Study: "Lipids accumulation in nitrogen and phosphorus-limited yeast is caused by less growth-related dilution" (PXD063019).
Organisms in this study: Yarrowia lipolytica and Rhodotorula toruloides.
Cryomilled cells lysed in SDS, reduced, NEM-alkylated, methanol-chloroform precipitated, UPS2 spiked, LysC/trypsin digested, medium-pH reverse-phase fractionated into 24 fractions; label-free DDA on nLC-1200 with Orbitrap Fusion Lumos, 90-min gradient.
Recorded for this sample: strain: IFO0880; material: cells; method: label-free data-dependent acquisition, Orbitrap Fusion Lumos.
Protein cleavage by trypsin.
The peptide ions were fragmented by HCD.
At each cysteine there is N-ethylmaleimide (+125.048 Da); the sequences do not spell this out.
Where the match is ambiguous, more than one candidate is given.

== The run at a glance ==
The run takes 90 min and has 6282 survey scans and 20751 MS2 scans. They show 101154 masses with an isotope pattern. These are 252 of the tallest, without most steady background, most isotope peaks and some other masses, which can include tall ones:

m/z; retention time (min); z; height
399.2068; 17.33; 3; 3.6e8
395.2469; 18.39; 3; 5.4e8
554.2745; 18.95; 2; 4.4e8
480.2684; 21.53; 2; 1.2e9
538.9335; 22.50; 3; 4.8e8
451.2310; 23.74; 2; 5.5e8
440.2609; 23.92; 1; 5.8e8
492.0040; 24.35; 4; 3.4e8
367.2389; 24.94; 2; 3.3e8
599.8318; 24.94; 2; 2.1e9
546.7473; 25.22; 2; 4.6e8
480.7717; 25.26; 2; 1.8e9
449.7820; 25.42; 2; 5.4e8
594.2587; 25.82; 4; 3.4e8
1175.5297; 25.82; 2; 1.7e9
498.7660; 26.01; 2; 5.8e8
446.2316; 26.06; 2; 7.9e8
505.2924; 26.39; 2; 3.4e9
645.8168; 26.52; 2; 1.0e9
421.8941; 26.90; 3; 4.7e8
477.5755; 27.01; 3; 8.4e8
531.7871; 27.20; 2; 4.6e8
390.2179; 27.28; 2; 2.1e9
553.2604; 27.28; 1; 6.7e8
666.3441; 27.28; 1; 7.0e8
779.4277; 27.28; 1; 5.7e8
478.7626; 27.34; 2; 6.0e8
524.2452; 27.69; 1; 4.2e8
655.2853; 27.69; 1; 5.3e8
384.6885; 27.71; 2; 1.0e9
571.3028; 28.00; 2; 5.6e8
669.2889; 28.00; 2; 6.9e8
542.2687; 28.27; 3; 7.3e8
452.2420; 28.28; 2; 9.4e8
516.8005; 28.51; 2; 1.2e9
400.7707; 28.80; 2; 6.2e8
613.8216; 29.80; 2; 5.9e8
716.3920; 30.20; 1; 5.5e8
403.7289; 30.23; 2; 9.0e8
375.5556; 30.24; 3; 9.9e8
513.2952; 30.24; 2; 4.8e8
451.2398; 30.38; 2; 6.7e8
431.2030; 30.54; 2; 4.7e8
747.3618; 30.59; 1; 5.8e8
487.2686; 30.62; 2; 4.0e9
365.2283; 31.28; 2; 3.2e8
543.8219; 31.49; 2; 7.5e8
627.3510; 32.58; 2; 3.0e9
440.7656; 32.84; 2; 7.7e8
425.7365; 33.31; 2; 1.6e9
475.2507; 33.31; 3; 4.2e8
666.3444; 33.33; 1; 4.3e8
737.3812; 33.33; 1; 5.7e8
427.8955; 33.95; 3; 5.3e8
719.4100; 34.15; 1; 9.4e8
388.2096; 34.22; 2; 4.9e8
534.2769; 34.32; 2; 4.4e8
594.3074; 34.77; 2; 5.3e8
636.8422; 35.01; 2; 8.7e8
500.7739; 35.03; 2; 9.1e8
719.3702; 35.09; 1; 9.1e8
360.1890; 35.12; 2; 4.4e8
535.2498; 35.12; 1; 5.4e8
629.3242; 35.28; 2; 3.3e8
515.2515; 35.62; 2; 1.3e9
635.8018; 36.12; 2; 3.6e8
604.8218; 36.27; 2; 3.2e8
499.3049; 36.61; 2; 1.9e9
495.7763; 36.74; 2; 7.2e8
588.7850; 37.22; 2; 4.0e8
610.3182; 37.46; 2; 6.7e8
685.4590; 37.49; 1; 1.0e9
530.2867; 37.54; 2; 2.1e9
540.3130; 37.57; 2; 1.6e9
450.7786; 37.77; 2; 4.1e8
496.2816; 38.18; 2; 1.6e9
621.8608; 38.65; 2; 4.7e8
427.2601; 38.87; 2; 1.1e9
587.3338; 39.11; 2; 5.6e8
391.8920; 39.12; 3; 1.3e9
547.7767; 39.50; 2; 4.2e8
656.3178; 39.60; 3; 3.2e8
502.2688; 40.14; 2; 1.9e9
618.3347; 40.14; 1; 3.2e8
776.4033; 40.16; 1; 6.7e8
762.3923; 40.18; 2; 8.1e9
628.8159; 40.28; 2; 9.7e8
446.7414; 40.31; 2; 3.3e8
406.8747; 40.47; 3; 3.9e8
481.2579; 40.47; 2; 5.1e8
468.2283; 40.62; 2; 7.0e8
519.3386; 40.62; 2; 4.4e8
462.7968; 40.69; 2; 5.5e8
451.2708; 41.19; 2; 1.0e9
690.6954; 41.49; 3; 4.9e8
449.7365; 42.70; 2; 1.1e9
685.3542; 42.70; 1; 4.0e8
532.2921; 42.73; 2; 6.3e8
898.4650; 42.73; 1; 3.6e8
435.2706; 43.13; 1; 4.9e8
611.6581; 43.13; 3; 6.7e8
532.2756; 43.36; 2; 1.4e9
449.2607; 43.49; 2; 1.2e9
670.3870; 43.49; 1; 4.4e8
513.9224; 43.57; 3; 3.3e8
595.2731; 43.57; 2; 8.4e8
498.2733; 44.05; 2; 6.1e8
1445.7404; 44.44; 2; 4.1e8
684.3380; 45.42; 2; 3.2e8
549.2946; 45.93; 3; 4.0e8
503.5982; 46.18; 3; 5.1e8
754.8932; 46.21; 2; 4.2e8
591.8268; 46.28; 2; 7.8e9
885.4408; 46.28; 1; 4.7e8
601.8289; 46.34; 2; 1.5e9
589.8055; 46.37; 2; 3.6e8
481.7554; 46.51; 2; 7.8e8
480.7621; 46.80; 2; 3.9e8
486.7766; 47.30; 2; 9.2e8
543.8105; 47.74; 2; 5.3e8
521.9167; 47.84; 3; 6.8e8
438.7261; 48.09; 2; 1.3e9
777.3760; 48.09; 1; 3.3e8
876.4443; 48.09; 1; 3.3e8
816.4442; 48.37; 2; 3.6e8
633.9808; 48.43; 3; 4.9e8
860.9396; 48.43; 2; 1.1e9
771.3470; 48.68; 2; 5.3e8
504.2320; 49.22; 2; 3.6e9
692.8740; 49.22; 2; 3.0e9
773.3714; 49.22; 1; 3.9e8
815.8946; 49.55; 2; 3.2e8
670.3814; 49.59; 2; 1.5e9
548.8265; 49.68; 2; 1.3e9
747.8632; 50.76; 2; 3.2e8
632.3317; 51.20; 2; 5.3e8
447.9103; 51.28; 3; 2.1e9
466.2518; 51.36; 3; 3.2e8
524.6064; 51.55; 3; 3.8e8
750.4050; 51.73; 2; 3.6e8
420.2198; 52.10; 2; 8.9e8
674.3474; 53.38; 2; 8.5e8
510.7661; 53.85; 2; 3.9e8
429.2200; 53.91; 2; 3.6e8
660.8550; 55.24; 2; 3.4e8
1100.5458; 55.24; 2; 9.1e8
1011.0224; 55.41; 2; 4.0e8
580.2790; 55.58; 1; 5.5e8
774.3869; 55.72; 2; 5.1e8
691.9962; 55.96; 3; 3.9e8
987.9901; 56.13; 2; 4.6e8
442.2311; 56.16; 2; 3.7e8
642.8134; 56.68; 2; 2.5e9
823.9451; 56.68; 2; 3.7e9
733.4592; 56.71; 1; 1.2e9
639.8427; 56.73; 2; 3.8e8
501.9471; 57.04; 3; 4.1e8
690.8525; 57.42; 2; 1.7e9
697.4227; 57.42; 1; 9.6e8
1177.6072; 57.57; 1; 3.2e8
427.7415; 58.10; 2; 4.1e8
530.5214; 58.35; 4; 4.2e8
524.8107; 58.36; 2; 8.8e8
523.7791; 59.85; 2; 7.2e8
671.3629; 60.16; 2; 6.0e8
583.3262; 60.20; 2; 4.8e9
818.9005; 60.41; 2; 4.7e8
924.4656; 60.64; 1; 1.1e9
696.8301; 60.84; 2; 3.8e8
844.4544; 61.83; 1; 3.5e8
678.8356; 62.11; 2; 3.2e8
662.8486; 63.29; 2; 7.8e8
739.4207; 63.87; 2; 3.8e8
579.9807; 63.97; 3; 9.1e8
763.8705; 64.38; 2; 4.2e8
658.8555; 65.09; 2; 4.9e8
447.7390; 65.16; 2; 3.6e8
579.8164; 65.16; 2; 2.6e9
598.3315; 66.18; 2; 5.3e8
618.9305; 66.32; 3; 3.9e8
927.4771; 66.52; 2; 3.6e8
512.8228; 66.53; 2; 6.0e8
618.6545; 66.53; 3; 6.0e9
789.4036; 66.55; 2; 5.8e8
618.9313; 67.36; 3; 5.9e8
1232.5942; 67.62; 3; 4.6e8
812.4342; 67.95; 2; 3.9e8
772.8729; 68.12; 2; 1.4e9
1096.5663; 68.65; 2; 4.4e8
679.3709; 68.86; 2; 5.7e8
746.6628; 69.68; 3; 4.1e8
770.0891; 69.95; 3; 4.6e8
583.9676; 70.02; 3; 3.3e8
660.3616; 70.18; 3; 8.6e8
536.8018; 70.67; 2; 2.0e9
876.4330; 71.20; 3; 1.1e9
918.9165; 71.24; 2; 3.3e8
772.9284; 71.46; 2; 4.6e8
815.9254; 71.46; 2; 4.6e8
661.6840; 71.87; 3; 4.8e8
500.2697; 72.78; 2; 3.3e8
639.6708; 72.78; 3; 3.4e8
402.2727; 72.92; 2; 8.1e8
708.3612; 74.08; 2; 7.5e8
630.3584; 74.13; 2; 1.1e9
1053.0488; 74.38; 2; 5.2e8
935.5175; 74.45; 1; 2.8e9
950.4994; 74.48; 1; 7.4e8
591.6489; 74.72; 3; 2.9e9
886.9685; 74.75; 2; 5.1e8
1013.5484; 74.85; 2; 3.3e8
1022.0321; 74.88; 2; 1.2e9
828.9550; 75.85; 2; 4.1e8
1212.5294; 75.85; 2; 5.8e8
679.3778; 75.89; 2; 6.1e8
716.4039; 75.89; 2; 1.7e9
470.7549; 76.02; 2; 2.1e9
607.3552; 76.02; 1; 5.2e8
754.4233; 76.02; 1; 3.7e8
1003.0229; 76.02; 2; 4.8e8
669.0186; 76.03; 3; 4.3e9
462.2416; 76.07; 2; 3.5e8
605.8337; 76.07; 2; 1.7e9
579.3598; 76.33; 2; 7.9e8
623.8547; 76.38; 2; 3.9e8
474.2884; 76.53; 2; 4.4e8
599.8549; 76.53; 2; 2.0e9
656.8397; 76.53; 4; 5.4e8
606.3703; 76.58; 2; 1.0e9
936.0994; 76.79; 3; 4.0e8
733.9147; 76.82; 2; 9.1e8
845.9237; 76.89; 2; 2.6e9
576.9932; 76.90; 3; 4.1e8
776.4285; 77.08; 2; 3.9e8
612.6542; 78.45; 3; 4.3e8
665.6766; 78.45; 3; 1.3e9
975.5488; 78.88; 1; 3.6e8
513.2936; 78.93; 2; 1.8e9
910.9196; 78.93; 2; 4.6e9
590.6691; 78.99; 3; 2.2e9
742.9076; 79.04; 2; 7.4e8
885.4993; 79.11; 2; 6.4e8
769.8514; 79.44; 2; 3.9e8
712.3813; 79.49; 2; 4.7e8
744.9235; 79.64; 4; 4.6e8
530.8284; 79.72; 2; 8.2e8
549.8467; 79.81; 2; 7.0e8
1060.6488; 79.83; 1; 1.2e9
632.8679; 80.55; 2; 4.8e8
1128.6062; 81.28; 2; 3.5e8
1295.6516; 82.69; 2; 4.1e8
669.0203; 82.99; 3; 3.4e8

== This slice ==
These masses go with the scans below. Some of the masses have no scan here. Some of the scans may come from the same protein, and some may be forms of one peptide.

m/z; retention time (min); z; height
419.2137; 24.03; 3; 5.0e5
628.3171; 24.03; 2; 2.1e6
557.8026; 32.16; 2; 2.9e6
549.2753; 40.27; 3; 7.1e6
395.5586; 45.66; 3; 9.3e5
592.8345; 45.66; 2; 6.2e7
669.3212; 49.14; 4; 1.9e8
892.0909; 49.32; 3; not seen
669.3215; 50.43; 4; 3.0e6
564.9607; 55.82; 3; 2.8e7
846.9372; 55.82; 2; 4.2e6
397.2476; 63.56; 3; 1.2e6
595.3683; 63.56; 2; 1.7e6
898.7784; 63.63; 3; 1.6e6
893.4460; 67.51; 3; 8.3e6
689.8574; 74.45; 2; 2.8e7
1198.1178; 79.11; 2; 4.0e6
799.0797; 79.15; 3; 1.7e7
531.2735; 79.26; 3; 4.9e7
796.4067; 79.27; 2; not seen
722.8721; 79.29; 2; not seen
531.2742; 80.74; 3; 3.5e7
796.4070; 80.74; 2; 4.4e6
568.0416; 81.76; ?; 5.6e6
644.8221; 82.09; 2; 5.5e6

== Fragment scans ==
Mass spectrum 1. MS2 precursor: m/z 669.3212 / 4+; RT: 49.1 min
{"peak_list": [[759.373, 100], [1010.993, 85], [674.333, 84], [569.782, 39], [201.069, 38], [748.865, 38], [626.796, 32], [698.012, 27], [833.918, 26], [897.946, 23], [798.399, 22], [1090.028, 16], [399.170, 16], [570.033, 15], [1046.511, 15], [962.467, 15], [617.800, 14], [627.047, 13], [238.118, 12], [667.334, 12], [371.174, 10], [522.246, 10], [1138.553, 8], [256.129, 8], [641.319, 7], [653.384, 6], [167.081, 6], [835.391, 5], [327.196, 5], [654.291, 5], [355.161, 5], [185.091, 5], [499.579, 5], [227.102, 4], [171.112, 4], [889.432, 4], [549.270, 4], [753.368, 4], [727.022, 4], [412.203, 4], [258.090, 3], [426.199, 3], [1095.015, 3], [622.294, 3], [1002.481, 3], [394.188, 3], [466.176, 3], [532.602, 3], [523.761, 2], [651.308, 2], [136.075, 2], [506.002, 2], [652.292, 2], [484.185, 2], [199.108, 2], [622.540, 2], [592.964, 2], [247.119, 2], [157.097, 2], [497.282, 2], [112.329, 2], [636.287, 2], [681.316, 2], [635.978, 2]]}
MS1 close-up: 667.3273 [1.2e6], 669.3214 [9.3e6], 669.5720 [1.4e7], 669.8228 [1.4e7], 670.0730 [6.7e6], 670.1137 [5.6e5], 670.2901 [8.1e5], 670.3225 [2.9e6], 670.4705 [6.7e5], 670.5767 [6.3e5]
Annotated peaks:
497.282: y4
653.384: y5
327.196: y5++
549.270: y9++
617.800: y10++
412.203: y10+++
667.334: y11++
748.865: y12++
499.579: y12+++
798.399: y13++
532.602: y13+++
833.918: y14++
897.946: y15++
962.467: y16++
1010.993: y17++
674.333: y17+++
1046.511: y18++
698.012: y18+++
1090.028: y19++
727.022: y19+++
1138.553: y20++
759.373: y20+++
569.782: y20++++
835.391: y21+++
626.796: y21++++
171.112: b2
399.170: b3
654.291: b6
889.432: y15-NH3++
1002.481: y17-NH3++
636.287: b6-H2O
371.174: a3
157.097: internal PS-CO
167.081: internal PS-H2O
185.091: internal PS
199.108: internal PE-CO
227.102: internal PE
238.118: internal PSA-H2O
256.129: internal PSA
355.161: internal PEQ
426.199: internal APEQ
484.185: internal CPSA
136.075: imm. Y
570.033: y20++++ isotope
627.047: y21++++ isotope
Putative peptide: LGCPSAPEQAVYVHEEADRPQPR
Estimated confidence: 0.99

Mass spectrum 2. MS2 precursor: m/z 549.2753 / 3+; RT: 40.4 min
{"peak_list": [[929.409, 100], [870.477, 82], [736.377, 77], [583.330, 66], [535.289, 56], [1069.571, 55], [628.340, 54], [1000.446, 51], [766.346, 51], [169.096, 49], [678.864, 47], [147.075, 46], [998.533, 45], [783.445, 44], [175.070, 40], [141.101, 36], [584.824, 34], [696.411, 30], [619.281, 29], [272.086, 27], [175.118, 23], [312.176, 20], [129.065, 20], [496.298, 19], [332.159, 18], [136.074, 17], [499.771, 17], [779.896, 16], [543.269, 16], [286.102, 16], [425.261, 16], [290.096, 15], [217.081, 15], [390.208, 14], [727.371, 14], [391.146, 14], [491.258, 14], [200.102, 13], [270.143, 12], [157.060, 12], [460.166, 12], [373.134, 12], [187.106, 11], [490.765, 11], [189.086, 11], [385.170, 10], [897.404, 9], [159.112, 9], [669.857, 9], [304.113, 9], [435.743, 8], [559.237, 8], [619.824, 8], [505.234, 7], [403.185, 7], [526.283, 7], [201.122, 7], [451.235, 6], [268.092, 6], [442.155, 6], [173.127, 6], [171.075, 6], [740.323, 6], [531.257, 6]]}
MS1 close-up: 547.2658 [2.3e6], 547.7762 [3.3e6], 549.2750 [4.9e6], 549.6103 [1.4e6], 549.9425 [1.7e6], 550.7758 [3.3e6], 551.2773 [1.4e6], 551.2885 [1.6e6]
Annotated peaks:
175.118: y1
312.176: y2
425.261: y3
496.298: y4
583.330: y5
696.411: y6
783.445: y7
870.477: y8
435.743: y8++
998.533: y9
499.771: y9++
1069.571: y10
535.289: y10++
584.824: y11++
628.340: y12++
678.864: y13++
736.377: y14++
779.896: y15++
175.070: b2
290.096: b3
391.146: b4
490.765: y9-H2O++
491.258: y9-NH3++
526.283: y10-H2O++
619.824: y12-NH3++
669.857: y13-H2O++
727.371: y14-H2O++
157.060: b2-H2O
272.086: b3-H2O
373.134: b4-H2O
460.166: b5-H2O
559.237: b6-H2O
147.075: a2
543.269: precursor-H2O+++
159.112: internal SV-CO
169.096: internal SV-H2O
171.075: internal TS-H2O
173.127: internal SL-CO
187.106: internal SV
189.086: internal TS
200.102: internal AQ
201.122: internal SL
217.081: internal DT
286.102: internal SDT-H2O
304.113: internal SDT
Putative peptide: SSDTSVAQSSLSAIHR
Estimated confidence: 0.99

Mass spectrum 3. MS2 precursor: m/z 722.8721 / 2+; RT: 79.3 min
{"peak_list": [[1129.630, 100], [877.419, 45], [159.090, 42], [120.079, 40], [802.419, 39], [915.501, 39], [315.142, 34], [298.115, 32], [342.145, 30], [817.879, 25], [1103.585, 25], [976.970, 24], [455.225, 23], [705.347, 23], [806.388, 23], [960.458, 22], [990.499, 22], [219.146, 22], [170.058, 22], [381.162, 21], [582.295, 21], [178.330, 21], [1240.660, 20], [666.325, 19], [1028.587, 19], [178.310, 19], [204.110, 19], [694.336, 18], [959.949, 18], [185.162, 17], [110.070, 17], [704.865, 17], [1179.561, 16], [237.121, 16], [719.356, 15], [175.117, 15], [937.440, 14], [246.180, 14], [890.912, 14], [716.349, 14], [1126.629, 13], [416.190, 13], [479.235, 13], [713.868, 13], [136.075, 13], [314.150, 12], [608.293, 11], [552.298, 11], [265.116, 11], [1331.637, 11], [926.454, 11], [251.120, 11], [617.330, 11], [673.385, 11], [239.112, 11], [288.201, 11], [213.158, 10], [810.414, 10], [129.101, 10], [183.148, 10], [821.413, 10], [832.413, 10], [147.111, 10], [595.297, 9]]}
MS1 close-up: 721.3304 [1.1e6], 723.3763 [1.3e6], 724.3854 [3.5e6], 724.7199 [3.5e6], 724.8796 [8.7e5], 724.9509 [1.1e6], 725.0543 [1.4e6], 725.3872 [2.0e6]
Annotated peaks:
175.117: y1
582.295: y4
719.356: y5
806.388: y6
877.419: y7
990.499: y8
1103.585: y9
552.298: y9++
1331.637: y10
666.325: y10++
342.145: b2
455.225: b3
314.150: a2
713.868: precursor-H2O++
110.070: imm. H
120.079: imm. F
136.075: imm. Y
Putative peptide: ICLLASHPYFR
Estimated confidence: 0.99

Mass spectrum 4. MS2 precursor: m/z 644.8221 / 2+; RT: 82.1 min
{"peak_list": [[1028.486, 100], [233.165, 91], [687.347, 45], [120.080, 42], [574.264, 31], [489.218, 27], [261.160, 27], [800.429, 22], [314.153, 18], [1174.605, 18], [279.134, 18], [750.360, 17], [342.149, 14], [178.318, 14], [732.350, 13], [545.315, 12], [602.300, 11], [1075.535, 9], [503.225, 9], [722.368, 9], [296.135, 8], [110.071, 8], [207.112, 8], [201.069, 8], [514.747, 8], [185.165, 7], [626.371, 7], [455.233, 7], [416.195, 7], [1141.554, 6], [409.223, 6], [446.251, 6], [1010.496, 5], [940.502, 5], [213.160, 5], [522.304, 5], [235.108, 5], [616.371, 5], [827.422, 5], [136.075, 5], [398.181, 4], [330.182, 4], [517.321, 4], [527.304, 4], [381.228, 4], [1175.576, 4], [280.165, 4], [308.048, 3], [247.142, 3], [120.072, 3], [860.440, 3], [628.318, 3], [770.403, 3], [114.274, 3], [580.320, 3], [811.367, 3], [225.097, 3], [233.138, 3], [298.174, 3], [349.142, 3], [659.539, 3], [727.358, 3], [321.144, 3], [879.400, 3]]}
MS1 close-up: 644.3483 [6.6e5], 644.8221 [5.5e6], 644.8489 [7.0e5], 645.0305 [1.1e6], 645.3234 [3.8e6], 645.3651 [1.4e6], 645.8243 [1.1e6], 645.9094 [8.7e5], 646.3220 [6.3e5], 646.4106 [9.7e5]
Annotated peaks:
279.134: y2
416.195: y3
503.225: y4
574.264: y5
687.347: y6
800.429: y7
1028.486: y8
514.747: y8++
261.160: b2
489.218: b3
602.300: b4
398.181: y3-H2O
233.165: a2
225.097: internal SH
296.135: internal ASH
314.153: internal IC-CO
342.149: internal IC
409.223: internal LASH
455.233: internal ICL
110.071: imm. H
120.080: imm. F
136.075: imm. Y
Putative peptide: FICLLASHPY
Estimated confidence: 0.99

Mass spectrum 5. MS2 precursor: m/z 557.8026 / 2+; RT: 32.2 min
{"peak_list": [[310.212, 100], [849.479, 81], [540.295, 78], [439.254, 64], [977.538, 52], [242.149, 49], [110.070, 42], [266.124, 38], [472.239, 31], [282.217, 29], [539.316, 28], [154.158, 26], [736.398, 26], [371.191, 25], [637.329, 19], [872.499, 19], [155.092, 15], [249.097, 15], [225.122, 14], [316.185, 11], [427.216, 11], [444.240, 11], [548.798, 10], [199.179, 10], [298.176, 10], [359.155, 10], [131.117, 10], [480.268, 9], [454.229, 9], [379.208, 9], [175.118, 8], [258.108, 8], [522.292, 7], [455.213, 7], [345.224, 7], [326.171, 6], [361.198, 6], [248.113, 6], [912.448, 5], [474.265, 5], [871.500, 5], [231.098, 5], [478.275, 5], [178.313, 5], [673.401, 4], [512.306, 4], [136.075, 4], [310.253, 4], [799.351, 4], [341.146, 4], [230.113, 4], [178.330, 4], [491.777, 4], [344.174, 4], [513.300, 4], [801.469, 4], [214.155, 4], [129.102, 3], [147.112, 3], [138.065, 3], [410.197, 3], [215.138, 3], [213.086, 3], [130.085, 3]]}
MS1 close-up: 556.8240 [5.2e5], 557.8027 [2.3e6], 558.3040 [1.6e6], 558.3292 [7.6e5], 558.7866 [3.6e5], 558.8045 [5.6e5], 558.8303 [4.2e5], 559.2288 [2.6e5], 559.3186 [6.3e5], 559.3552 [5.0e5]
Annotated peaks:
175.118: y1
345.224: y3
474.265: y4
637.329: y5
736.398: y6
849.479: y7
977.538: y8
266.124: b2
379.208: b3
478.275: b4
480.268: y8-H2O++
248.113: b2-H2O
249.097: b2-NH3
361.198: b3-H2O
548.798: precursor-H2O++
110.070: imm. H
136.075: imm. Y
Putative peptide: HQLVYEAVR
Estimated confidence: 0.99

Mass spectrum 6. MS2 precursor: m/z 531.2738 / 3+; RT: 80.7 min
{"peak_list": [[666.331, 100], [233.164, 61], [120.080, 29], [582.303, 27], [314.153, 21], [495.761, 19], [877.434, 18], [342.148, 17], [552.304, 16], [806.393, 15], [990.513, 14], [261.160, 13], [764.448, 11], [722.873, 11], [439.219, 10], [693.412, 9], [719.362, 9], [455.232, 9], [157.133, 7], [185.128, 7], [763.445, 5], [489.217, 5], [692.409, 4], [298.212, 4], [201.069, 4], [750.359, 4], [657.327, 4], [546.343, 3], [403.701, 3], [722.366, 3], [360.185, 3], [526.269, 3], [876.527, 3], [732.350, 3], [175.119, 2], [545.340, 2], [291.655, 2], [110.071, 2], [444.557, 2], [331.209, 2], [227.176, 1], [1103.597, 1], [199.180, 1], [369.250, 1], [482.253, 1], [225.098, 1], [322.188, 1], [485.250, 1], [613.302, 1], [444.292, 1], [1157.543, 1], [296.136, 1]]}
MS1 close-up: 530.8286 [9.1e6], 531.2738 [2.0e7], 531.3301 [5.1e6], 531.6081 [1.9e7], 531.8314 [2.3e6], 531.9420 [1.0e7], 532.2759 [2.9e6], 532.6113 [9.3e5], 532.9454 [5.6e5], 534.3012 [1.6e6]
Relative to scan 3, this peptide measures about 147.07 Da heavier. Recurring here: scan 3's y4, y5, y6, y7, y8, y9, y9++ and y10++. Shifted by that mass: scan 3's b2 to 489.217 (b3 here).
Annotated peaks:
175.119: y1
322.188: y2
485.250: y3
582.303: y4
291.655: y4++
719.362: y5
360.185: y5++
806.393: y6
403.701: y6++
877.434: y7
439.219: y7++
990.513: y8
495.761: y8++
1103.597: y9
552.304: y9++
666.331: y10++
444.557: y10+++
722.873: y11++
482.253: y11+++
261.160: b2
489.217: b3
657.327: y10-H2O++
233.164: a2
157.133: internal LA-CO
185.128: internal LA
199.180: internal LL-CO
225.098: internal SH
227.176: internal LL
296.136: internal ASH
298.212: internal LLA
314.153: internal IC-CO
342.148: internal IC
455.232: internal ICL
526.269: internal CLLA
110.071: imm. H
120.080: imm. F
Putative peptide: FICLLASHPYFR
Estimated confidence: 0.99

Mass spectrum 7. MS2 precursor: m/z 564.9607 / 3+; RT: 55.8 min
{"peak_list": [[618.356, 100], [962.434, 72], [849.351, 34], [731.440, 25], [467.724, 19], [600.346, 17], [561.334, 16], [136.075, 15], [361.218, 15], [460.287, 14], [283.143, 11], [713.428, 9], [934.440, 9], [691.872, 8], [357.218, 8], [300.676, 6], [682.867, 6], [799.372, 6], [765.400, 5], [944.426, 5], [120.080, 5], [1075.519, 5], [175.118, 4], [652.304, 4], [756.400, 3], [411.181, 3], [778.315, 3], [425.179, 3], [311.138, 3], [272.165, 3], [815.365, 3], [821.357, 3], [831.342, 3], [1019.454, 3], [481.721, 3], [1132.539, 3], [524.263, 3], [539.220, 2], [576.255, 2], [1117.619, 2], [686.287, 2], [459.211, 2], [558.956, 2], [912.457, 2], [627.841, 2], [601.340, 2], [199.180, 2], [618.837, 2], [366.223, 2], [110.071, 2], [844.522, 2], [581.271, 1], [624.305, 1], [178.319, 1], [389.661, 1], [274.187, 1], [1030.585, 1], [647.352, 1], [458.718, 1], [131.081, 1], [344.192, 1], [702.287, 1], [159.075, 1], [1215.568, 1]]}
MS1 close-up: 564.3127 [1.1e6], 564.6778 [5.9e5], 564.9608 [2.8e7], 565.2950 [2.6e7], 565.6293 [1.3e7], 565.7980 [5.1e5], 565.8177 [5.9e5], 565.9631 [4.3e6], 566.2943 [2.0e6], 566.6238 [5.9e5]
Annotated peaks:
175.118: y1
274.187: y2
361.218: y3
460.287: y4
561.334: y5
618.356: y6
731.440: y7
366.223: y7++
844.522: y8
1030.585: y10
1117.619: y11
627.841: y12++
691.872: y14++
765.400: y15++
311.138: b2
576.255: b5
778.315: b7
389.661: b7++
849.351: b8
425.179: b8++
962.434: b9
481.721: b9++
1075.519: b10
1132.539: b11
344.192: y3-NH3
272.165: y5-H2O++
600.346: y6-H2O
300.676: y6-H2O++
713.428: y7-H2O
357.218: y7-H2O++
618.837: y12-H2O++
647.352: y13-H2O++
682.867: y14-H2O++
756.400: y15-H2O++
831.342: b8-H2O
944.426: b9-H2O
1215.568: b12-H2O
283.143: a2
821.357: a8
934.440: a9
558.956: precursor-H2O+++
131.081: internal GT-CO
159.075: internal GT
110.071: imm. H
120.080: imm. F
136.075: imm. Y
Putative peptide: YFAGHSDALIGTVSVR
Estimated confidence: 0.99

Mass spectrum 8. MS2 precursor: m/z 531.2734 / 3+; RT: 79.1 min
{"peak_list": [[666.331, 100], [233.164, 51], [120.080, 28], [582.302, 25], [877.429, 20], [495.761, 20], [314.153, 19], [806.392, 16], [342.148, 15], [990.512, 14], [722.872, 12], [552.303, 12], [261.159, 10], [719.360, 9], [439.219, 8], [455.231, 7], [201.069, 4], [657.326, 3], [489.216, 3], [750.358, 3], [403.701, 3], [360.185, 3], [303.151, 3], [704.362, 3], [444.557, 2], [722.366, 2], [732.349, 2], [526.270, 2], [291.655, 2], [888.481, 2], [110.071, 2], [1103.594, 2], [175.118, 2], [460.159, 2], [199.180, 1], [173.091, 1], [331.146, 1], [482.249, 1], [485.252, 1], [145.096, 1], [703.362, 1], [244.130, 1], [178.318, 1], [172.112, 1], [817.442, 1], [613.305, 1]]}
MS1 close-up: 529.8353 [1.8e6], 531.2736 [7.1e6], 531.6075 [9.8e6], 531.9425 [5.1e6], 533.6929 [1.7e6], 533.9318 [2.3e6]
The same precursor as scan 6, but 2 min earlier. Shared peaks include scan 6's y8, y8++, y9, y9++, y10++, y10+++, y11++ and y11+++.
Annotated peaks:
175.118: y1
485.252: y3
582.302: y4
291.655: y4++
719.360: y5
360.185: y5++
806.392: y6
403.701: y6++
877.429: y7
439.219: y7++
990.512: y8
495.761: y8++
1103.594: y9
552.303: y9++
666.331: y10++
444.557: y10+++
722.872: y11++
482.249: y11+++
261.159: b2
489.216: b3
657.326: y10-H2O++
233.164: a2
314.153: internal IC-CO
342.148: internal IC
455.231: internal ICL
526.270: internal CLLA
110.071: imm. H
120.080: imm. F
Putative peptide: FICLLASHPYFR
Estimated confidence: 0.99

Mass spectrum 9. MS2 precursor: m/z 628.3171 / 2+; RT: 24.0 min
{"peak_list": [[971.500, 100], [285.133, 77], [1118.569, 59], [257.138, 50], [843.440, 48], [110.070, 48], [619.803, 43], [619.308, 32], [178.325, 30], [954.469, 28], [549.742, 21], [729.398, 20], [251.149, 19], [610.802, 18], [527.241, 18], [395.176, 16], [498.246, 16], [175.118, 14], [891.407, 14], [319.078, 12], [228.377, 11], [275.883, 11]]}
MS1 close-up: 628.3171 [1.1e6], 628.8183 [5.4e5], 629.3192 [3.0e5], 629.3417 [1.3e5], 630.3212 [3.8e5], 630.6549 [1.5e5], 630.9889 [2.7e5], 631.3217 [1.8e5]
Annotated peaks:
175.118: y1
729.398: y8
843.440: y9
971.500: y10
1118.569: y11
285.133: b2
527.241: b4
954.469: y10-NH3
395.176: b3-H2O
257.138: a2
619.308: precursor-H2O++
619.803: precursor-NH3++
110.070: imm. H
Putative peptide: HFQNGAGVNVGR
Estimated confidence: 0.90

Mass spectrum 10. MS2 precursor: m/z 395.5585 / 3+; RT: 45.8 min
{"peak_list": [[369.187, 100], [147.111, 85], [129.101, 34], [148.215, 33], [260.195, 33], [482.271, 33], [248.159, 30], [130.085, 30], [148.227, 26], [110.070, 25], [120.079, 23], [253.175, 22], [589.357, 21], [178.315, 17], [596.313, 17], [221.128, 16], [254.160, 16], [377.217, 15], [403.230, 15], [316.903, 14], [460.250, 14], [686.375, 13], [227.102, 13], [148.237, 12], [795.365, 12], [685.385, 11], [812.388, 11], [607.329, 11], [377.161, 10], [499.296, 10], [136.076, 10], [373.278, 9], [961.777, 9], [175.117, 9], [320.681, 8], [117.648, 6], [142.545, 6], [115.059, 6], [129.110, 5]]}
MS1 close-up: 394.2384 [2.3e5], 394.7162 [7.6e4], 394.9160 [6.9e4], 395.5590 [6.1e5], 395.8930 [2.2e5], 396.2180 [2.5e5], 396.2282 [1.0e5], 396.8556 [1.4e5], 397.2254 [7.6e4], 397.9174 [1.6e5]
Annotated peaks:
147.111: y1
260.195: y2
373.278: y3
589.357: y5
254.160: b2
369.187: b3
482.271: b4
596.313: b5
812.388: b7
129.101: y1-H2O
130.085: y1-NH3
685.385: y6-H2O
686.375: y6-NH3
795.365: b7-NH3
Putative peptide: RPDLNTDILK
Estimated confidence: 0.99

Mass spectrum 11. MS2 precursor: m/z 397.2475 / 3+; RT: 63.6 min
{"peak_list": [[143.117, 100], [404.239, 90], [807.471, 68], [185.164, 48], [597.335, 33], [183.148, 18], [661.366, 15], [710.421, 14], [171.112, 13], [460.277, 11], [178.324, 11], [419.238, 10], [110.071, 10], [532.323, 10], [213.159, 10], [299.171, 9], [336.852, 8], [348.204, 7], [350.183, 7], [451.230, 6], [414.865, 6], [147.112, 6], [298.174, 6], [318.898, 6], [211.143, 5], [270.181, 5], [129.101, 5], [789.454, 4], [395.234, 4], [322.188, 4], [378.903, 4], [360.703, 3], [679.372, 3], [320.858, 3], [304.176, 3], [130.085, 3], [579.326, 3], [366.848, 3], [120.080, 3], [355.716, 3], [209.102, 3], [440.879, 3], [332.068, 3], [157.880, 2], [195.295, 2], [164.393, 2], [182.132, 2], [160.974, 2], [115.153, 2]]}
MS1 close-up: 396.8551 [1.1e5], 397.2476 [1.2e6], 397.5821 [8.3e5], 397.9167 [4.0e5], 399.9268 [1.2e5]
Annotated peaks:
147.112: y1
460.277: y4
597.335: y5
299.171: y5++
710.421: y6
355.716: y6++
807.471: y7
404.239: y7++
171.112: b2
270.181: b3
129.101: y1-H2O
130.085: y1-NH3
579.326: y5-H2O
789.454: y7-H2O
395.234: y7-H2O++
143.117: a2
183.148: internal IP-CO
185.164: internal IV-CO
209.102: internal HA
211.143: internal IP
213.159: internal IV
322.188: internal LHA
348.204: internal PLH
419.238: internal PLHA
451.230: internal HALE
532.323: internal PLHAL
661.366: internal PLHALE
110.071: imm. H
Putative peptide: GIVIPLHALEK
Estimated confidence: 0.99

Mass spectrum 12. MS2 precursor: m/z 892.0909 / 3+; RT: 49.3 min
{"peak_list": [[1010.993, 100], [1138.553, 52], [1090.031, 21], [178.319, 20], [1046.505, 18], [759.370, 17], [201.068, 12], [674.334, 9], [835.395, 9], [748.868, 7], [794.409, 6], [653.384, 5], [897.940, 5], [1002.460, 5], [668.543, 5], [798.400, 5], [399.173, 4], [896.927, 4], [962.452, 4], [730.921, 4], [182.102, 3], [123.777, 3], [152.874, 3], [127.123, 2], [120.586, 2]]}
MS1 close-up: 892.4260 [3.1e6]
Same neutral mass as scan 1, at another charge and at about the same time. The peaks in common include that scan's y15++, y16++, y17++, y18++, y19++, y20++, y20+++ and y21+++.
Annotated peaks:
653.384: y5
748.868: y12++
798.400: y13++
897.940: y15++
962.452: y16++
1010.993: y17++
1046.505: y18++
1090.031: y19++
1138.553: y20++
759.370: y20+++
835.395: y21+++
399.173: b3
1002.460: b18-H2O++
Putative peptide: LGCPSAPEQAVYVHEEADRPQPR
Estimated confidence: 0.90

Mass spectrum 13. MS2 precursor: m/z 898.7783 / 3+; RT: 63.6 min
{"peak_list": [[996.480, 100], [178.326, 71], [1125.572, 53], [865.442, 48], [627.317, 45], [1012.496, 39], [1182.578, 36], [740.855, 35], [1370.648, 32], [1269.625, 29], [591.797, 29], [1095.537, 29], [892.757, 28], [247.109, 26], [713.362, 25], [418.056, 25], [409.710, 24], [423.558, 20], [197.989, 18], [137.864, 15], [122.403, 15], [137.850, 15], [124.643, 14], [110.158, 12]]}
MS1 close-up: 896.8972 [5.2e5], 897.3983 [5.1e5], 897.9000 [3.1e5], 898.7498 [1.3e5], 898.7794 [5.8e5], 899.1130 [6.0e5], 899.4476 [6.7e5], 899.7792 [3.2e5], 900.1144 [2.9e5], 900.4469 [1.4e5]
Annotated peaks:
865.442: y8
996.480: y9
1095.537: y10
1269.625: y12
1370.648: y13
247.109: b2
1012.496: b9
1125.572: b10
1182.578: b11
591.797: b11++
627.317: b12++
713.362: b14++
Putative peptide: M[+15.9949]VVLSHNTNIGAATSSVMNAEYAVAK
Estimated confidence: 0.90

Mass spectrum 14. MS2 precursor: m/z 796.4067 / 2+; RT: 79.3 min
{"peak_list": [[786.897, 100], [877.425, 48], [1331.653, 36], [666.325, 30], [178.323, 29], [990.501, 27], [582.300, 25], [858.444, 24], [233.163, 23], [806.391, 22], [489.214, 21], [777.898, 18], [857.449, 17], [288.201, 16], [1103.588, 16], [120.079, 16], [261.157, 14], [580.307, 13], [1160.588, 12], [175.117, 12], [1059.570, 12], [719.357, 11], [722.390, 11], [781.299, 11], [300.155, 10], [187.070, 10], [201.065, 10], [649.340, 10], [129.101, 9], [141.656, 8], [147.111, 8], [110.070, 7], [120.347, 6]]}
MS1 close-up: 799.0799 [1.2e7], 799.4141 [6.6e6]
Same neutral mass as scan 8, in a different charge state and at about the same time. Shared peaks include that scan's y1, y4, y5, y6, y7, y8, y9 and y10++.
Annotated peaks:
175.117: y1
582.300: y4
719.357: y5
806.391: y6
877.425: y7
990.501: y8
1103.588: y9
1331.653: y10
666.325: y10++
261.157: b2
489.214: b3
233.163: a2
110.070: imm. H
120.079: imm. F
Putative peptide: FICLLASHPYFR
Estimated confidence: 0.99

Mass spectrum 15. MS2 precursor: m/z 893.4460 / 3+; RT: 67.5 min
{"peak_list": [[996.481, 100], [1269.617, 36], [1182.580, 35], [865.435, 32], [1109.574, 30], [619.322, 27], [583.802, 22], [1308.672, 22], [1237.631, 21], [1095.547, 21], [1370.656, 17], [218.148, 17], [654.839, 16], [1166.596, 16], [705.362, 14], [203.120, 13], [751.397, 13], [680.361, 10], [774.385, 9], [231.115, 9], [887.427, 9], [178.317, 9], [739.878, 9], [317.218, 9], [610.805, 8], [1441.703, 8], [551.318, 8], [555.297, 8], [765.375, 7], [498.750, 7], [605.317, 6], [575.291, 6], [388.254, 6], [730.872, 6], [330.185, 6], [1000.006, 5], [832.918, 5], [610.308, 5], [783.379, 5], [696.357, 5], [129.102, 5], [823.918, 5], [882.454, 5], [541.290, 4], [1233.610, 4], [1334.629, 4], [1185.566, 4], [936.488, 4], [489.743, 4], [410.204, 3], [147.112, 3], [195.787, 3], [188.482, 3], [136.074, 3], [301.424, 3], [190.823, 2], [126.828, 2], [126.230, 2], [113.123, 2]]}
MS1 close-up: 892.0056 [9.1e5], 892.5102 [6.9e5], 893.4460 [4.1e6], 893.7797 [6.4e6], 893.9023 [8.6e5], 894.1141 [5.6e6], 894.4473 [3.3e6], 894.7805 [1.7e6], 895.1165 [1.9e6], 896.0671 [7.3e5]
Against scan 13, this peptide measures about 16.00 Da lighter. Shared peaks include that scan's y8, y10, y12 and y13. Moved by the same mass, divided by the ion's charge: that scan's b2 to 231.115, b9 to 996.481, b10 to 1109.574, b11 to 1166.596, b11++ to 583.802.
Annotated peaks:
147.112: y1
218.148: y2
317.218: y3
388.254: y4
551.318: y5
680.361: y6
751.397: y7
865.435: y8
1095.547: y10
1182.580: y11
1269.617: y12
1370.656: y13
1441.703: y14
231.115: b2
330.185: b3
882.454: b8
996.481: b9
498.750: b9++
1109.574: b10
555.297: b10++
1166.596: b11
583.802: b11++
1237.631: b12
619.322: b12++
1308.672: b13
654.839: b13++
705.362: b14++
129.102: y1-H2O
489.743: b9-H2O++
575.291: b11-NH3++
610.308: b12-H2O++
610.805: b12-NH3++
696.357: b14-H2O++
739.878: b15-H2O++
783.379: b16-H2O++
832.918: b17-H2O++
203.120: a2
136.074: imm. Y
Putative peptide: MVVLSHNTNIGAATSSVMNAEYAVAK
Estimated confidence: 0.99

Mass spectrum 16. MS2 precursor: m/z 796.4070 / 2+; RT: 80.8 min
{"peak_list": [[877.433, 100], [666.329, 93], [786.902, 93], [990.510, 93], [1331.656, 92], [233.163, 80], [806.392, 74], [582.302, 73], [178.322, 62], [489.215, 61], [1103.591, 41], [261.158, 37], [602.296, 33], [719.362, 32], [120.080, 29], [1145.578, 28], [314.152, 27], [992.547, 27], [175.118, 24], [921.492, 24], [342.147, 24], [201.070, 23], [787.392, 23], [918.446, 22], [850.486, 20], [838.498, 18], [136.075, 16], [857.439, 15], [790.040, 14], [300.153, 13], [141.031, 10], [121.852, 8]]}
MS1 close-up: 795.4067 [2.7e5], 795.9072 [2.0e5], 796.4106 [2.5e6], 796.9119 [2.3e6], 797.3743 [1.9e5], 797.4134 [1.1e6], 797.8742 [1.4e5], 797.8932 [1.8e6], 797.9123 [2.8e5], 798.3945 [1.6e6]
Same neutral mass as scan 6, at another charge and at about the same time. Recurring here: scan 6's y1, y4, y5, y6, y7, y8, y9 and y10++.
Annotated peaks:
175.118: y1
582.302: y4
719.362: y5
806.392: y6
877.433: y7
990.510: y8
1103.591: y9
1331.656: y10
666.329: y10++
261.158: b2
489.215: b3
602.296: b4
233.163: a2
787.392: precursor-H2O++
314.152: internal IC-CO
342.147: internal IC
120.080: imm. F
136.075: imm. Y
Putative peptide: FICLLASHPYFR
Estimated confidence: 0.99

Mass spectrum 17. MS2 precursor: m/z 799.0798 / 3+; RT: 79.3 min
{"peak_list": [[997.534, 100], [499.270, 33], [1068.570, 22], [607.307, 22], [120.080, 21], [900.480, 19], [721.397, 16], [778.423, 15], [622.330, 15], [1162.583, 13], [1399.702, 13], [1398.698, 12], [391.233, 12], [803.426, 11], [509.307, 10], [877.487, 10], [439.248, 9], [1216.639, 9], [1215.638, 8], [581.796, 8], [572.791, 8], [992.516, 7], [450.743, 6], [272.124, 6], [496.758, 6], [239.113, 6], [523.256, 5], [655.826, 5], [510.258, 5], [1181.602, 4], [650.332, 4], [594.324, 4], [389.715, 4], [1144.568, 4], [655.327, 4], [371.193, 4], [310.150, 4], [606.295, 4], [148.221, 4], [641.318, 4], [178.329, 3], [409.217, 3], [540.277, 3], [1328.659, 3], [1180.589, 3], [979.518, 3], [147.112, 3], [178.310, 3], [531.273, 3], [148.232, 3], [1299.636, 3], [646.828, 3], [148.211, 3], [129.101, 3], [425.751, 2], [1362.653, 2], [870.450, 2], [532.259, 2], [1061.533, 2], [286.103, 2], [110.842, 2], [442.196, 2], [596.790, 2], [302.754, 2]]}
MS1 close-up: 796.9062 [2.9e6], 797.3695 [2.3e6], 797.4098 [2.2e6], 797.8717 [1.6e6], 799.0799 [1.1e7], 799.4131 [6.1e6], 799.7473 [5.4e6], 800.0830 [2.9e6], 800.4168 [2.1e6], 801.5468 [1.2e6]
Annotated peaks:
147.112: y1
391.233: y3
803.426: y7
900.480: y8
450.743: y8++
997.534: y9
499.270: y9++
1068.570: y10
1215.638: y11
239.113: b2
310.150: b3
409.217: b4
523.256: b6
622.330: b7
721.397: b8
778.423: b9
389.715: b9++
877.487: b10
439.248: b10++
992.516: b11
496.758: b11++
540.277: b12++
1180.589: b13
1398.698: b15
129.101: y1-H2O
979.518: y9-H2O
650.332: y12-NH3++
1061.533: b12-H2O
531.273: b12-H2O++
1162.583: b13-H2O
581.796: b13-H2O++
655.327: b14-H2O++
272.124: internal GVD
371.193: internal VGVD
510.258: internal PPLSD
607.307: internal PPPLSD
120.080: imm. F
655.826: b14-H2O++ isotope
1216.639: y11 isotope
1399.702: b15 isotope
Putative peptide: THAVGGVVGVDSTFAPPPLSDPFK
Estimated confidence: 0.99

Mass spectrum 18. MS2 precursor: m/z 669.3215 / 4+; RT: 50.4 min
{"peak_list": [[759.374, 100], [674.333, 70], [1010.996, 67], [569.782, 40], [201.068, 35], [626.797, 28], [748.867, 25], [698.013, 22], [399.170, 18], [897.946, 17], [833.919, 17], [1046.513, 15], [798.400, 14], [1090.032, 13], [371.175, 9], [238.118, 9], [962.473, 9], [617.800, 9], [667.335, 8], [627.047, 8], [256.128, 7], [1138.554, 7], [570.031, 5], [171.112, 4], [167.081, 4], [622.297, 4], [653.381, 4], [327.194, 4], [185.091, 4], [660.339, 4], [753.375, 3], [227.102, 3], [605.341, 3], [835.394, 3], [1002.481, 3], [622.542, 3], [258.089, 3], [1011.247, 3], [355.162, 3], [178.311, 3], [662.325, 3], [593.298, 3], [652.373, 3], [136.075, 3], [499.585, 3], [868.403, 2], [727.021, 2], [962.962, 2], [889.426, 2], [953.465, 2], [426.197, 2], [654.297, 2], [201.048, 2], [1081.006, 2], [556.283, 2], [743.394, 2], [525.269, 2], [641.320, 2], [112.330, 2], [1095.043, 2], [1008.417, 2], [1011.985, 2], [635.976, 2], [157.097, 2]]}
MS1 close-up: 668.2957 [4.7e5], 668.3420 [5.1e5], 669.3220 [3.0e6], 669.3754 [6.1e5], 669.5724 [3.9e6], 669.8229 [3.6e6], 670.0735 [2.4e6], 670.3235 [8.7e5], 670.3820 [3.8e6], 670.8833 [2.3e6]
Same precursor as scan 1. Shared peaks include scan 1's y18+++, y19++, y19+++, y20++, y20+++, y20++++, y21+++ and y21++++.
Annotated peaks:
653.381: y5
327.194: y5++
617.800: y10++
667.335: y11++
748.867: y12++
499.585: y12+++
798.400: y13++
833.919: y14++
556.283: y14+++
897.946: y15++
962.473: y16++
1010.996: y17++
674.333: y17+++
1046.513: y18++
698.013: y18+++
1090.032: y19++
727.021: y19+++
1138.554: y20++
759.374: y20+++
569.782: y20++++
835.394: y21+++
626.797: y21++++
171.112: b2
399.170: b3
654.297: b6
889.426: y15-NH3++
953.465: y16-H2O++
1002.481: y17-NH3++
371.175: a3
157.097: internal PS-CO
167.081: internal PS-H2O
185.091: internal PS
227.102: internal PE
238.118: internal PSA-H2O
256.128: internal PSA
355.162: internal PEQ
426.197: internal APEQ
525.269: internal PEQAV
136.075: imm. Y
570.031: y20++++ isotope
627.047: y21++++ isotope
Putative peptide: LGCPSAPEQAVYVHEEADRPQPR
Estimated confidence: 0.99

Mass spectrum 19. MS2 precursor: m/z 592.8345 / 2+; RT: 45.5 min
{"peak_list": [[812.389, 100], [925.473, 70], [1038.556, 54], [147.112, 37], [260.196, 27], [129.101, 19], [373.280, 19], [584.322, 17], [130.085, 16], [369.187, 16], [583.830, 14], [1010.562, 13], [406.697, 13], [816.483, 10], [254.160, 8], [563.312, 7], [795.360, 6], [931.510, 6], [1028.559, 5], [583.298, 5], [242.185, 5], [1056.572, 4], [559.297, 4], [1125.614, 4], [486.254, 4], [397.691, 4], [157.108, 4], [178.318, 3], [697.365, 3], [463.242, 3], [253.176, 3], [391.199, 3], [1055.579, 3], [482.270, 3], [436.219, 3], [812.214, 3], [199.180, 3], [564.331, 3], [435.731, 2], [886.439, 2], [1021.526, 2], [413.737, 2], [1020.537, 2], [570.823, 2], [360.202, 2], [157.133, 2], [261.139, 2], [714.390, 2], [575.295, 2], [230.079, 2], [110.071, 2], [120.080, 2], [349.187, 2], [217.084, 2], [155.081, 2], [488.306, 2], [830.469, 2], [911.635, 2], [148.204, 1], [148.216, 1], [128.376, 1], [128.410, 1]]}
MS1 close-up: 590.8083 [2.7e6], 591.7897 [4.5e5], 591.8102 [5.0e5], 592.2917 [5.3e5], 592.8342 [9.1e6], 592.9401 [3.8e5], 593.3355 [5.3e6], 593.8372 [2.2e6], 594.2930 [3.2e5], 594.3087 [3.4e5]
The same neutral mass as scan 10, in a different charge state and at about the same time. The peaks in common include that scan's b2, b3, b4, b7, y1, y2 and y3.
Annotated peaks:
147.112: y1
260.196: y2
373.280: y3
488.306: y4
816.483: y7
931.510: y8
1028.559: y9
254.160: b2
369.187: b3
482.270: b4
697.365: b6
349.187: b6++
812.389: b7
406.697: b7++
925.473: b8
463.242: b8++
1038.556: b9
129.101: y1-H2O
130.085: y1-NH3
242.185: y2-H2O
1010.562: y9-H2O
795.360: b7-NH3
397.691: b7-H2O++
1020.537: b9-H2O
1021.526: b9-NH3
583.830: precursor-H2O++
584.322: precursor-NH3++
217.084: internal TD
Putative peptide: RPDLNTDILK
Estimated confidence: 0.99

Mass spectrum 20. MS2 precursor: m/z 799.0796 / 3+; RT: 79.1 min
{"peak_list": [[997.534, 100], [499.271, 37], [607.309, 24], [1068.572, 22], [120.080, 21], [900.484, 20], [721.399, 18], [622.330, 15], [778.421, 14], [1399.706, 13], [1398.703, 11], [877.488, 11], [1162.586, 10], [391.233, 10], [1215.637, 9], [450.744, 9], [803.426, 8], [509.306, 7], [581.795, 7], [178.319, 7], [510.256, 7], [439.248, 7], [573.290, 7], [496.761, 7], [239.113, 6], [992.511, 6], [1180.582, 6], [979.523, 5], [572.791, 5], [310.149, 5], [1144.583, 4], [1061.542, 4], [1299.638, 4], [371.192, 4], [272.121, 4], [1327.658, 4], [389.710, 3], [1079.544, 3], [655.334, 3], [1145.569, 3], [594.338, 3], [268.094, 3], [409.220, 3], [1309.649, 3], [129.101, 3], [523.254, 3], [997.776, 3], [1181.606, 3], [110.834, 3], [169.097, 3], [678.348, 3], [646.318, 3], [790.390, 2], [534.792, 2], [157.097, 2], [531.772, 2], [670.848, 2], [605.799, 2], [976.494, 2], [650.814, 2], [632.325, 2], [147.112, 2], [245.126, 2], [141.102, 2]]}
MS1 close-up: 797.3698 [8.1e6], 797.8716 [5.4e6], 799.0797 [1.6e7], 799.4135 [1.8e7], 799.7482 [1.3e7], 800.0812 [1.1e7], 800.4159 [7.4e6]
The same precursor as scan 17 and at about the same time. Recurring here: scan 17's y3, y7, y8, y8++, y9, y9++, y10 and y11.
Annotated peaks:
147.112: y1
391.233: y3
803.426: y7
900.484: y8
450.744: y8++
997.534: y9
499.271: y9++
1068.572: y10
534.792: y10++
1215.637: y11
239.113: b2
310.149: b3
409.220: b4
523.254: b6
622.330: b7
721.399: b8
778.421: b9
389.710: b9++
877.488: b10
439.248: b10++
992.511: b11
496.761: b11++
1079.544: b12
1180.582: b13
1327.658: b14
1398.703: b15
129.101: y1-H2O
979.523: y9-H2O
1061.542: b12-H2O
1162.586: b13-H2O
581.795: b13-H2O++
1309.649: b14-H2O
655.334: b14-H2O++
594.338: a7
141.102: internal AP-CO
157.097: internal VG
169.097: internal AP
245.126: internal PF
371.192: internal VGVD
510.256: internal PPLSD
607.309: internal PPPLSD
120.080: imm. F
1399.706: b15 isotope
Putative peptide: THAVGGVVGVDSTFAPPPLSDPFK
Estimated confidence: 0.99

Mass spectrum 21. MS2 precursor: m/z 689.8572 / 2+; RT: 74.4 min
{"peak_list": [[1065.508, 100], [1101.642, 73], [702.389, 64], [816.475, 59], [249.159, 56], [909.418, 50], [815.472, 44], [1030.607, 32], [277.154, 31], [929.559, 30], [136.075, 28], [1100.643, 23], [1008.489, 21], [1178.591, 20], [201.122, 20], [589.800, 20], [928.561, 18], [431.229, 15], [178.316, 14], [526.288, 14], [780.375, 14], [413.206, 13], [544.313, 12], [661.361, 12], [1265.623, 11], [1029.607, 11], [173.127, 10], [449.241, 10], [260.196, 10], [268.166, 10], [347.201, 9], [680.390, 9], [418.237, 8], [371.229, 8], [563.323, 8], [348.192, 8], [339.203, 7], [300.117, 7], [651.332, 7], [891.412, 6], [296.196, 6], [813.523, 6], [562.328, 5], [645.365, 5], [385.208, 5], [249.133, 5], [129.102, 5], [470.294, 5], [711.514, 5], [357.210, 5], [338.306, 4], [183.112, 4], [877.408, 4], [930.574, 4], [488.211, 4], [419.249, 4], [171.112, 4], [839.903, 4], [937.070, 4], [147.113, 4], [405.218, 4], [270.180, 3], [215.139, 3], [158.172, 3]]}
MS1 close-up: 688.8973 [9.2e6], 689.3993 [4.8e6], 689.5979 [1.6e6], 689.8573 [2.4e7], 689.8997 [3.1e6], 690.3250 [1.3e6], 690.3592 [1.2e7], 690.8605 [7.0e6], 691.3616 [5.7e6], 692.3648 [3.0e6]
Annotated peaks:
147.113: y1
260.196: y2
651.332: y5
780.375: y6
909.418: y7
1008.489: y8
1065.508: y9
1178.591: y10
589.800: y10++
1265.623: y11
201.122: b2
371.229: b4
470.294: b5
129.102: y1-H2O
357.210: y3-H2O
891.412: y7-H2O
183.112: b2-H2O
296.196: b3-H2O
173.127: a2
270.180: internal IGV
Putative peptide: LSIGVEEFEDLK
Estimated confidence: 0.99

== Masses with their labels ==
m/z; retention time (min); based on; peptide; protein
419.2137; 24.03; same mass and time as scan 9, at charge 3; HFQNGAGVNVGR; Aspartate-semialdehyde dehydrogenase (A0A0K3CSP2)
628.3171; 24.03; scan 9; HFQNGAGVNVGR; Aspartate-semialdehyde dehydrogenase (A0A0K3CSP2)
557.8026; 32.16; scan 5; HQLVYEAVR; BY PROTMAP: gi|472584950|gb|EMS22525.1| peroxisomal membrane protein [Rhodosporidium toruloides NP11] gi|647400914|emb|CDR46769.1| RHTO0S13e01420g1_1 [Rhodosporidium toruloides] (A0A0K3CQF3)
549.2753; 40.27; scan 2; SSDTSVAQSSLSAIHR; BY PROTMAP: gi|472584950|gb|EMS22525.1| peroxisomal membrane protein [Rhodosporidium toruloides NP11] gi|647400914|emb|CDR46769.1| RHTO0S13e01420g1_1 [Rhodosporidium toruloides] (A0A0K3CQF3)
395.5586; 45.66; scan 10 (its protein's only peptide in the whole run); RPDLNTDILK; RHTO0S03e03642g1_1 (A0A061ARX0) (rests on one peptide)
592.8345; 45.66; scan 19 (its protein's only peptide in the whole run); RPDLNTDILK; RHTO0S03e03642g1_1 (A0A061ARX0) (rests on one peptide)
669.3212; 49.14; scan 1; LGCPSAPEQAVYVHEEADRPQPR; Aspartate-semialdehyde dehydrogenase (A0A0K3CSP2)
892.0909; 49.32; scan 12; LGCPSAPEQAVYVHEEADRPQPR; Aspartate-semialdehyde dehydrogenase (A0A0K3CSP2)
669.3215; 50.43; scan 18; LGCPSAPEQAVYVHEEADRPQPR; Aspartate-semialdehyde dehydrogenase (A0A0K3CSP2)
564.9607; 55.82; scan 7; YFAGHSDALIGTVSVR; Cystathionine gamma-synthase (A0A2T0A462)
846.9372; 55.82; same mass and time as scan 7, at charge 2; YFAGHSDALIGTVSVR; Cystathionine gamma-synthase (A0A2T0A462)
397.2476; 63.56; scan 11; GIVIPLHALEK; Aspartate-semialdehyde dehydrogenase (A0A0K3CSP2)
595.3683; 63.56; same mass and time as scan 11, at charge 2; GIVIPLHALEK; Aspartate-semialdehyde dehydrogenase (A0A0K3CSP2)
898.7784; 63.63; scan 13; M[+15.9949]VVLSHNTNIGAATSSVMNAEYAVAK; Aspartate-semialdehyde dehydrogenase (A0A0K3CSP2)
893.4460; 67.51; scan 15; MVVLSHNTNIGAATSSVMNAEYAVAK; Aspartate-semialdehyde dehydrogenase (A0A0K3CSP2)
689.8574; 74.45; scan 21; LSIGVEEFEDLK; Cystathionine gamma-synthase (A0A2T0A462)
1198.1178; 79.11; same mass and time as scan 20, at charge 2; THAVGGVVGVDSTFAPPPLSDPFK; Cystathionine gamma-synthase (A0A2T0A462)
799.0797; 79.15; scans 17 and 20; THAVGGVVGVDSTFAPPPLSDPFK; Cystathionine gamma-synthase (A0A2T0A462)
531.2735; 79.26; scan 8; FICLLASHPYFR; Aspartate-semialdehyde dehydrogenase (A0A0K3CSP2)
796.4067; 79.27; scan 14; FICLLASHPYFR; Aspartate-semialdehyde dehydrogenase (A0A0K3CSP2)
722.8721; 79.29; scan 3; ICLLASHPYFR; Aspartate-semialdehyde dehydrogenase (A0A0K3CSP2)
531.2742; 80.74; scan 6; FICLLASHPYFR; Aspartate-semialdehyde dehydrogenase (A0A0K3CSP2)
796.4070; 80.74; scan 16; FICLLASHPYFR; Aspartate-semialdehyde dehydrogenase (A0A0K3CSP2)
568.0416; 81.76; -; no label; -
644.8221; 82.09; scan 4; FICLLASHPY; Aspartate-semialdehyde dehydrogenase (A0A0K3CSP2)

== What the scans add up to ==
- Scans 1, 3, 4, 6, 8, 9, 11, 12, 13, 14, 15, 16 and 18: 7 peptides of Aspartate-semialdehyde dehydrogenase (FGENESH: predicted gene_12.232, A0A0K3CSP2). These scans cover residues 23-34, 159-169, 287-309, 313-324 and 335-360 of its 363 residues.
- Scans 2 and 5: 2 peptides of BY PROTMAP: gi|472584950|gb|EMS22525.1| peroxisomal membrane protein [Rhodosporidium toruloides NP11] gi|647400914|emb|CDR46769.1| RHTO0S13e01420g1_1 [Rhodosporidium toruloides] (FGENESH: predicted gene_16.115, A0A0K3CQF3). These scans cover residues 72-80 and 315-330 of its 776 residues.
- Scans 7, 17, 20 and 21: 3 peptides of Cystathionine gamma-synthase (AAT19DRAFT_16725, A0A2T0A462). These scans cover residues 174-197, 210-225 and 365-376 of its 390 residues.